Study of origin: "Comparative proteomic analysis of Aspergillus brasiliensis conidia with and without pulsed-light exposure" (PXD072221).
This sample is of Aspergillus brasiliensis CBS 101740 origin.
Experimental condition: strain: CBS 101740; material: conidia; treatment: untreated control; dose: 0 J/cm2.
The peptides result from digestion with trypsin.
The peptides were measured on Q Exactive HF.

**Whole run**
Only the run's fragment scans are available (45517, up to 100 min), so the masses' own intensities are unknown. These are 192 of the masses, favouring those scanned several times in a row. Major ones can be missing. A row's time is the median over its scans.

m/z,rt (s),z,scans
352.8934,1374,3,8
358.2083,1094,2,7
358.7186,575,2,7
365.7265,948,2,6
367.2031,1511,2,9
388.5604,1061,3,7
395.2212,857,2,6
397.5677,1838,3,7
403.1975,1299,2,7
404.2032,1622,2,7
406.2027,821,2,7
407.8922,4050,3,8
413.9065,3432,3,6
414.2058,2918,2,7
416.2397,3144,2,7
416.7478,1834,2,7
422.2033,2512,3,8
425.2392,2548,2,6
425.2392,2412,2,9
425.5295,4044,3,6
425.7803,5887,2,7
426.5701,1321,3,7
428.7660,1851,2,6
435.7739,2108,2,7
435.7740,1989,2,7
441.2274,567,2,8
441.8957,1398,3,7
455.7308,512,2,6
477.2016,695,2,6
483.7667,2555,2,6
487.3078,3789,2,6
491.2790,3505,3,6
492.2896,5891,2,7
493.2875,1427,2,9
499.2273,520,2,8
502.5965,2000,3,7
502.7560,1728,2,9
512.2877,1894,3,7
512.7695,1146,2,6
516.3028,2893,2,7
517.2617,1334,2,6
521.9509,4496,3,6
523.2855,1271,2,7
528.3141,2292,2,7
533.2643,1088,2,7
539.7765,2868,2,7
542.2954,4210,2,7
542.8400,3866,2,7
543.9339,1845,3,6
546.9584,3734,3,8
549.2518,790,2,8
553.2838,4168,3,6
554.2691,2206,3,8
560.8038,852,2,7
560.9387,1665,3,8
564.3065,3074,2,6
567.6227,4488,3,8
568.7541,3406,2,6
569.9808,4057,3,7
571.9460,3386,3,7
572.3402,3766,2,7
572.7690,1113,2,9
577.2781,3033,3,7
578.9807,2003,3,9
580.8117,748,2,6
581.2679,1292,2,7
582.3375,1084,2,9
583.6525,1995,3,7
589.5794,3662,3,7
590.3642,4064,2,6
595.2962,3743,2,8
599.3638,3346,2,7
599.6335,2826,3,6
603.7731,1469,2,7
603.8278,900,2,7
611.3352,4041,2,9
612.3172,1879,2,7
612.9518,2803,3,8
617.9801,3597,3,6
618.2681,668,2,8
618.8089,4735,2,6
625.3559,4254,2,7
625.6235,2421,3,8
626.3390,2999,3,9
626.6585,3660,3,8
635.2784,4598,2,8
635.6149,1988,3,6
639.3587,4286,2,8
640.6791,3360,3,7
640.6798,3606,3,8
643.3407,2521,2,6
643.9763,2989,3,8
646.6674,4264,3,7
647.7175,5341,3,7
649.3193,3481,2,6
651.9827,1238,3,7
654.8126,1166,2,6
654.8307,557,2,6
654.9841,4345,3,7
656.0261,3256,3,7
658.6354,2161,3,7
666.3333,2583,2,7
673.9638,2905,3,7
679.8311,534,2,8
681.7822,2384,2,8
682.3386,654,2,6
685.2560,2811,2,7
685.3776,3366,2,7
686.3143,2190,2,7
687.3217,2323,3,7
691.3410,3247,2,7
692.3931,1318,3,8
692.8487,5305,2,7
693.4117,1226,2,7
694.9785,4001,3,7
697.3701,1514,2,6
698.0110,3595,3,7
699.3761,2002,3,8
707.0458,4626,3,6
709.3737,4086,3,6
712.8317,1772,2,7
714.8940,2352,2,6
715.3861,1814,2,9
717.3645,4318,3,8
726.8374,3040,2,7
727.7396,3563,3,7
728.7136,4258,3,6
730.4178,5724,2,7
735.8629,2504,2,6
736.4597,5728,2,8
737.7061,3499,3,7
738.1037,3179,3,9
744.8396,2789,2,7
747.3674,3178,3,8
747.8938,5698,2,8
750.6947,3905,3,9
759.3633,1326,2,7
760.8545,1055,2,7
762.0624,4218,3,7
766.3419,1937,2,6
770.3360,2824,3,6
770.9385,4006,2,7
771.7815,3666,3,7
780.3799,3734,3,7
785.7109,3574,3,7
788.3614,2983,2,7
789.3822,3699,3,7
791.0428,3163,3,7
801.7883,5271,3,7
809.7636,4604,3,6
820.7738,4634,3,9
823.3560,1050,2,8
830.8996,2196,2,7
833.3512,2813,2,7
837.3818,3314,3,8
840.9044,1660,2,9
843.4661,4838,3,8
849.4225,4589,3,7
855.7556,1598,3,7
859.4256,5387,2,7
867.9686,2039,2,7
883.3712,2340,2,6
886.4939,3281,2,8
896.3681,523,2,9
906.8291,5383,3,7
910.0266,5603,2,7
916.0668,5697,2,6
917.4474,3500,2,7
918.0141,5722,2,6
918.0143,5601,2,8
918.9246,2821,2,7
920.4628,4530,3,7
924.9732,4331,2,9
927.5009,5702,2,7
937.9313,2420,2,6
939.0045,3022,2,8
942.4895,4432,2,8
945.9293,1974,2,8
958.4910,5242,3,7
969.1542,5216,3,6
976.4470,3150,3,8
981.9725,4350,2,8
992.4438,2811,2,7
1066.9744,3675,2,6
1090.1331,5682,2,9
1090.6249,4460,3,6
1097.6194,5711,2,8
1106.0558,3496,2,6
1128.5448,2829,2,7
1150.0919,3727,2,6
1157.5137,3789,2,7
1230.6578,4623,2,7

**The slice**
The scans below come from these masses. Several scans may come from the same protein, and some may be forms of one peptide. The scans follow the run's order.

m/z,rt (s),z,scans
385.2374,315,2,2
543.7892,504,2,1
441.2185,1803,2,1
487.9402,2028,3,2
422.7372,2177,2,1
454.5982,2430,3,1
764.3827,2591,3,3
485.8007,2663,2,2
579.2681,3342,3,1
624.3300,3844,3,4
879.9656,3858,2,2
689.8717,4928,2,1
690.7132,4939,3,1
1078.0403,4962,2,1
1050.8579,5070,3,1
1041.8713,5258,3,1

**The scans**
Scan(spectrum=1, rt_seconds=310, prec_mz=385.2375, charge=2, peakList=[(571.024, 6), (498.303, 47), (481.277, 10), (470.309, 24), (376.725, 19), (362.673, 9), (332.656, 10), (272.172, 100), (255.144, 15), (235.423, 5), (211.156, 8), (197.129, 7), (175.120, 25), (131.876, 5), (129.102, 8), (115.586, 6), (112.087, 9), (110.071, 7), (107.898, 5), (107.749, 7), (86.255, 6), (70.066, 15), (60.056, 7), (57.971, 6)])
Potential peptides:
1. KGQAIPR [leaning]
Ions assigned: 70.066 imm P, 112.087 imm R-17, 175.120 y(1), 255.144 y(2)-17, 272.172 y(2), 376.725 p-17^2, 470.309 a(5), 481.277 b(5)-17, 498.303 b(5)

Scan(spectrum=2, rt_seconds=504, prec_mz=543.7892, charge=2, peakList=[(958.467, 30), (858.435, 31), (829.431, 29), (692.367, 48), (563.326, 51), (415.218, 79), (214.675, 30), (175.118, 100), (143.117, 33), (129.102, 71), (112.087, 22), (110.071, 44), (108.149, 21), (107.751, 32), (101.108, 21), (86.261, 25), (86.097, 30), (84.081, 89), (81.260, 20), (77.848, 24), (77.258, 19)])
Potential peptides:
1. KEHEIQFR [confident]
Ions assigned: 84.081 imm K-17, 86.097 imm L/I, 101.108 a(1), 110.071 imm H, 112.087 imm R-17, 175.118 y(1), 415.218 y(6)^2, 563.326 y(4), 692.367 y(5), 829.431 y(6), 958.467 y(7)

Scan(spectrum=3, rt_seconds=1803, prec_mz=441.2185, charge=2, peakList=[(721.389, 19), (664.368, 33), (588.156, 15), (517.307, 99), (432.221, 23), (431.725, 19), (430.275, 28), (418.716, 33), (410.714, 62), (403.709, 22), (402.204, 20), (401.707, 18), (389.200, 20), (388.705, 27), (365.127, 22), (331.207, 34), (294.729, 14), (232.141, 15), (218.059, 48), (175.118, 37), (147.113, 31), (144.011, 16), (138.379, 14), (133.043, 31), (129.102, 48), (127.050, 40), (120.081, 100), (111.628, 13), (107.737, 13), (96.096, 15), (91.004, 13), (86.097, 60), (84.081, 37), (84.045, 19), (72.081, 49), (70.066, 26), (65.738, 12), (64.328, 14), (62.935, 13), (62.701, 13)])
Potential peptides:
1. C(cam)GFSVVGR [confident]
Ions assigned: 72.081 imm V, 120.081 imm F, 133.043 a(1), 175.118 y(1), 218.059 b(2), 232.141 y(2), 331.207 y(3), 365.127 b(3), 430.275 y(4), 432.221 p-18^2, 517.307 y(5), 664.368 y(6), 721.389 y(7)

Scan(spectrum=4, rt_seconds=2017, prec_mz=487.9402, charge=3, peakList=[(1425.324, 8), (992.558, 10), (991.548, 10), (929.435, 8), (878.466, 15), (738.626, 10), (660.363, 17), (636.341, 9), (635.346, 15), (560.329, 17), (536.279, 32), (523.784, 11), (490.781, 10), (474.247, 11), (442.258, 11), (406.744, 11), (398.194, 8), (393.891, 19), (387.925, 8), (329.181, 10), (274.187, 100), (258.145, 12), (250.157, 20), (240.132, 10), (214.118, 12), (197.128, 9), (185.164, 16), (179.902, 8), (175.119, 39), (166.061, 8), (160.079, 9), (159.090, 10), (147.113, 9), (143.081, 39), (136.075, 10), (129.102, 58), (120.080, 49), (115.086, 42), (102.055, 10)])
Potential peptides:
1. AAAEKLDKVFDVR [confident]
Ions assigned: 102.055 imm E, 115.086 a(2), 120.080 imm F, 143.081 b(2), 175.119 y(1), 214.118 b(3), 240.132 internal EK-18, 258.145 internal EK, 274.187 y(2), 329.181 internal AEK, 536.279 y(4), 560.329 y(9)^2, 635.346 y(5), 660.363 y(11)^2, 878.466 y(7), 991.548 y(8), 992.558 y(8) 13C

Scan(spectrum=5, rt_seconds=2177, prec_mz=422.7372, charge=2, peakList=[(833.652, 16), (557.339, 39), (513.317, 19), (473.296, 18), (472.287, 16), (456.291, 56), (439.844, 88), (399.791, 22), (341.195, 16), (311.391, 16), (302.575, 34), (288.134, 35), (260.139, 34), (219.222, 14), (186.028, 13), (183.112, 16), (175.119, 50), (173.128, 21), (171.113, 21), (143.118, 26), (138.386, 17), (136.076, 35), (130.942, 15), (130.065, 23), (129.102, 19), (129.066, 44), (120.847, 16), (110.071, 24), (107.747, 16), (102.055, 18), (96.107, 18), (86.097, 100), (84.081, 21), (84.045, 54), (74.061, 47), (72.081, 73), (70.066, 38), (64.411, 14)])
Potential peptides:
1. TWTPALR [fairly confident]
Ions assigned: 70.066 imm P, 74.061 a(1), 86.097 imm L/I, 175.119 y(1), 260.139 a(2), 288.134 b(2), 456.291 y(4), 557.339 y(5)

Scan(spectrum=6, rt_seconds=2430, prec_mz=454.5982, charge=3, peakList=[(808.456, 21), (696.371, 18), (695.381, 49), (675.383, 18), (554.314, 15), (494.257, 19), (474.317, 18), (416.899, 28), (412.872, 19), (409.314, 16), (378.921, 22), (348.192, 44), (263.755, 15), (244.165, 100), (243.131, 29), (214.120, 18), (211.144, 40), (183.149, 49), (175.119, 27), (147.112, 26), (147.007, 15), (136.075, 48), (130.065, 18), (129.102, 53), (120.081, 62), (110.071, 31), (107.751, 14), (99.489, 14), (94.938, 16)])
Potential peptides:
1. LPLETIPLHGSGK [confident]
Ions assigned: 110.071 imm H, 129.102 y(1)-18, 147.112 y(1), 183.149 a(2), 211.144 b(2), 243.131 y(5)^2, 348.192 y(4), 416.899 y(12)^3, 554.314 b(5), 695.381 y(7), 808.456 y(8)

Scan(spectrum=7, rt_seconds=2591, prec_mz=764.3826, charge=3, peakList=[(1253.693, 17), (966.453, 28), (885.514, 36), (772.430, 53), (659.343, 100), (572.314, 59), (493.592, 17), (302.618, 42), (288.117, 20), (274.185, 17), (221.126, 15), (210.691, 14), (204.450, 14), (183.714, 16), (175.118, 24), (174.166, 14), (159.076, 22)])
Potential peptides:
1. TGEAM(ox)AM(ox)GEKPSLALISPAASAR [fairly confident]
Ions assigned: 159.076 b(2), 175.118 y(1), 288.117 b(3), 572.314 y(6), 659.343 y(7), 772.430 y(8), 885.514 y(9)

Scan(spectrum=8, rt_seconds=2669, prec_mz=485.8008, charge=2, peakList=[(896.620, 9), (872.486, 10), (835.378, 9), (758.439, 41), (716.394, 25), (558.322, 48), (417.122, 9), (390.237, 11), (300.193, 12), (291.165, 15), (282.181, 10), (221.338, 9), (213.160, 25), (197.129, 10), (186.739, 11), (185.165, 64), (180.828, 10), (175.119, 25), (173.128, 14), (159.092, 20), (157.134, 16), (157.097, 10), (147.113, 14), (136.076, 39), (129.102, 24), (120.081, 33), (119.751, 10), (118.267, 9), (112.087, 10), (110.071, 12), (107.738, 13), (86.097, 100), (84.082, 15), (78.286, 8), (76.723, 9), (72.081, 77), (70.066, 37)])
Potential peptides:
1. VLSLPAVGSK [confident]
Ions assigned: 70.066 imm P, 72.081 imm V, 84.082 imm K-17, 86.097 imm L/I, 129.102 y(1)-18, 147.113 y(1), 157.097 internal VG, 185.165 a(2), 213.160 b(2), 282.181 b(3)-18, 291.165 y(3), 300.193 b(3), 390.237 y(4), 558.322 y(6), 758.439 y(8)

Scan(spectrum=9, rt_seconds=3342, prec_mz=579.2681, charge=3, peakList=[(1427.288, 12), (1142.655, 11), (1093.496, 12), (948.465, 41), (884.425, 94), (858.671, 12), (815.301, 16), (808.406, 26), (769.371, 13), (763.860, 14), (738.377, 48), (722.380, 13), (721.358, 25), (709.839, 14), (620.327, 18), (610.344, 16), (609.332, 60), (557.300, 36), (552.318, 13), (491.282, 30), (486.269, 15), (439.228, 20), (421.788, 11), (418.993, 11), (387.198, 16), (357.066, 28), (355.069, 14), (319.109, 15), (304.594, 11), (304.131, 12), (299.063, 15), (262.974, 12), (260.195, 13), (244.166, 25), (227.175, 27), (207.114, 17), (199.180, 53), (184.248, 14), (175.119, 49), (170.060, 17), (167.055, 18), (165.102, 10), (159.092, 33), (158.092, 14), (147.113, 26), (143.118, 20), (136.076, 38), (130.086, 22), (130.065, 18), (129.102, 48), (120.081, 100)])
Potential peptides: unknown

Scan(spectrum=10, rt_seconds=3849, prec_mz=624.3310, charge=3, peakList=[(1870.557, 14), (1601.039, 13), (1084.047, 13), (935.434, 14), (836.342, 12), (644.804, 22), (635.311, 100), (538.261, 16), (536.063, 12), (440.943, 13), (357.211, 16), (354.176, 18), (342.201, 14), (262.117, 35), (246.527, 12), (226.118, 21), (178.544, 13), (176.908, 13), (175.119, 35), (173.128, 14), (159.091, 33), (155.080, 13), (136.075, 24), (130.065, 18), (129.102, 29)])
Potential peptides:
1. LKDLIPGAQNWPSFER [fairly confident]
Ions assigned: 155.080 internal PG, 159.091 imm W, 175.119 y(1), 226.118 y(3)^2, 342.201 internal DLI, 354.176 internal PGAQ, 357.211 b(3), 538.261 y(4), 635.311 y(5), 644.804 y(11)^2, 935.434 y(7)

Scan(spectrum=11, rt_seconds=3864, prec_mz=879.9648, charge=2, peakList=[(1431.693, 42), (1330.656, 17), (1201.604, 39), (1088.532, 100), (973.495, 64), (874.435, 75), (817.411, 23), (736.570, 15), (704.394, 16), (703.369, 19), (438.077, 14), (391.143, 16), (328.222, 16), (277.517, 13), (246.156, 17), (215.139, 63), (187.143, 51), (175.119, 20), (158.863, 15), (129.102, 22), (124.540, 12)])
Potential peptides:
1. TLLTEIDVGNGQTELR [confident]
Ions assigned: 175.119 y(1), 187.143 a(2), 215.139 b(2), 328.222 b(3), 703.369 y(6), 817.411 y(7), 874.435 y(8), 973.495 y(9), 1088.532 y(10), 1201.604 y(11), 1330.656 y(12), 1431.693 y(13)

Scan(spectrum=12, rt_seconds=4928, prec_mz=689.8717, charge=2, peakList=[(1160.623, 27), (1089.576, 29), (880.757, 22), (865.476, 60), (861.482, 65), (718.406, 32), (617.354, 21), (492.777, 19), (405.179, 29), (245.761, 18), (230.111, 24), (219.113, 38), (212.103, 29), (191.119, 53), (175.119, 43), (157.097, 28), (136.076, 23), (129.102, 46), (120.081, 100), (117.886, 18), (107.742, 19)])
Potential peptides:
1. AFADIFESPILR [fairly confident]
Ions assigned: 120.081 imm F, 175.119 y(1), 191.119 a(2), 219.113 b(2), 405.179 b(4), 861.482 y(7), 1160.623 y(10)

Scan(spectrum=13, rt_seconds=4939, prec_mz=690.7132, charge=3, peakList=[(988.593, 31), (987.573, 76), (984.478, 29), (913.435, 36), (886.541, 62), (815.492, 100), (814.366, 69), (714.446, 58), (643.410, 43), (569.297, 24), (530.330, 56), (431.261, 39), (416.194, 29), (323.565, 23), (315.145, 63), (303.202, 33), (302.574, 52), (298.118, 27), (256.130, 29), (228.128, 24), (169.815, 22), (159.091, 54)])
Potential peptides:
1. WQTPVSDVAVTATALVQGVK [confident]
Ions assigned: 159.091 imm W, 298.118 b(2)-17, 303.202 y(3), 315.145 b(2), 416.194 b(3), 431.261 y(4), 530.330 y(5), 643.410 y(6), 714.446 y(7), 814.366 b(7), 815.492 y(8), 886.541 y(9), 913.435 b(8), 984.478 b(9), 987.573 y(10)

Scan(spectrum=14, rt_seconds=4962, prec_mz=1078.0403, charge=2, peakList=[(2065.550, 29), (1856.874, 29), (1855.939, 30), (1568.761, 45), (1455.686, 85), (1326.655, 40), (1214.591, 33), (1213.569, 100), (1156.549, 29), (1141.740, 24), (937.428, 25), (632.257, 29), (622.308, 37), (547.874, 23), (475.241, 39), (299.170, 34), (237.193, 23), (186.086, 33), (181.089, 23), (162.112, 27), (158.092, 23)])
Potential peptides: no confident match

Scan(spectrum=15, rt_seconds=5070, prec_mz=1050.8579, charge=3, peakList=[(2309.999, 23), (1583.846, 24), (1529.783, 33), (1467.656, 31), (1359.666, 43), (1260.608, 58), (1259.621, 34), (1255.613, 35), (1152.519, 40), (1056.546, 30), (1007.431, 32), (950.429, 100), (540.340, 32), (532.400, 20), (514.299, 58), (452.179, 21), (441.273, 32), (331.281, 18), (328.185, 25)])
Potential peptides: unidentified

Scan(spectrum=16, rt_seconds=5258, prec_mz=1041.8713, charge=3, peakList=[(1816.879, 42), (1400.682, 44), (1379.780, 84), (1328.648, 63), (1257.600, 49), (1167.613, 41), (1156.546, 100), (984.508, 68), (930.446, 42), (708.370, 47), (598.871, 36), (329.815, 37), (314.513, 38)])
Potential peptides:
1. GIIEEIERLNLVENTAATGDYLFSGLER at M+1 [tentative]
2. GIIEEIERLNLVEN(deam)TAATGDYLFSGLER [doubtful]
The 1 Da shift has two readings: isotope or deamidation.
Ions assigned for the first candidate: 708.370 y(6), 984.508 y(8), 1156.546 y(10), 1167.613 b(10), 1257.600 y(11), 1328.648 y(12), 1379.780 b(12)

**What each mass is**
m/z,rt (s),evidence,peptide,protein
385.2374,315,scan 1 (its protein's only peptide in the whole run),KGQAIPR (uncertain),"Piwi domain-containing protein (A0A1L9UJC6), if the peptide is right (rests on one peptide)"
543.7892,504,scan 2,KEHEIQFR,Phosphoribosylformylglycinamidine synthase (A0A1L9UVU0)
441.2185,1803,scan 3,C(cam)GFSVVGR,Phosphoribosylformylglycinamidine synthase (A0A1L9UVU0)
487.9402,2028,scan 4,AAAEKLDKVFDVR,4-aminobutyrate aminotransferase (A0A1L9UAE8)
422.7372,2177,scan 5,TWTPALR,Phosphoribosylformylglycinamidine synthase (A0A1L9UVU0)
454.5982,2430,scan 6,LPLETIPLHGSGK,Phosphoribosylformylglycinamidine synthase (A0A1L9UVU0)
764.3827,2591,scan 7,TGEAM(ox)AM(ox)GEKPSLALISPAASAR,Phosphoribosylformylglycinamidine synthase (A0A1L9UVU0)
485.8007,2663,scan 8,VLSLPAVGSK,Phosphoribosylformylglycinamidine synthase (A0A1L9UVU0)
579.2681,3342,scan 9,not assigned,-
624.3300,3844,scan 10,LKDLIPGAQNWPSFER,Phosphoribosylformylglycinamidine synthase (A0A1L9UVU0)
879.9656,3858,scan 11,TLLTEIDVGNGQTELR,Phosphoribosylformylglycinamidine synthase (A0A1L9UVU0)
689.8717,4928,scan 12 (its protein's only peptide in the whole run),AFADIFESPILR,Uncharacterized protein (A0A1L9UCH7) (rests on one peptide)
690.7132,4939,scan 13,WQTPVSDVAVTATALVQGVK,Phosphoribosylformylglycinamidine synthase (A0A1L9UVU0)
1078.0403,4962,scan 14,not assigned,-
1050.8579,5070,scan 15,not assigned,-
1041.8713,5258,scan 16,GIIEEIERLNLVENTAATGDYLFSGLER at M+1 (uncertain),"4-aminobutyrate aminotransferase (A0A1L9UAE8), if the peptide is right"

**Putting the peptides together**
- Scans 2, 3, 5, 6, 7, 8, 10, 11 and 13: 9 peptides of Phosphoribosylformylglycinamidine synthase (ASPBRDRAFT_118215, A0A1L9UVU0). These scans cover residues 162-174, 403-418, 587-594, 673-682, 706-748, 852-858, 980-987 and 1200-1215 of its 1361 residues.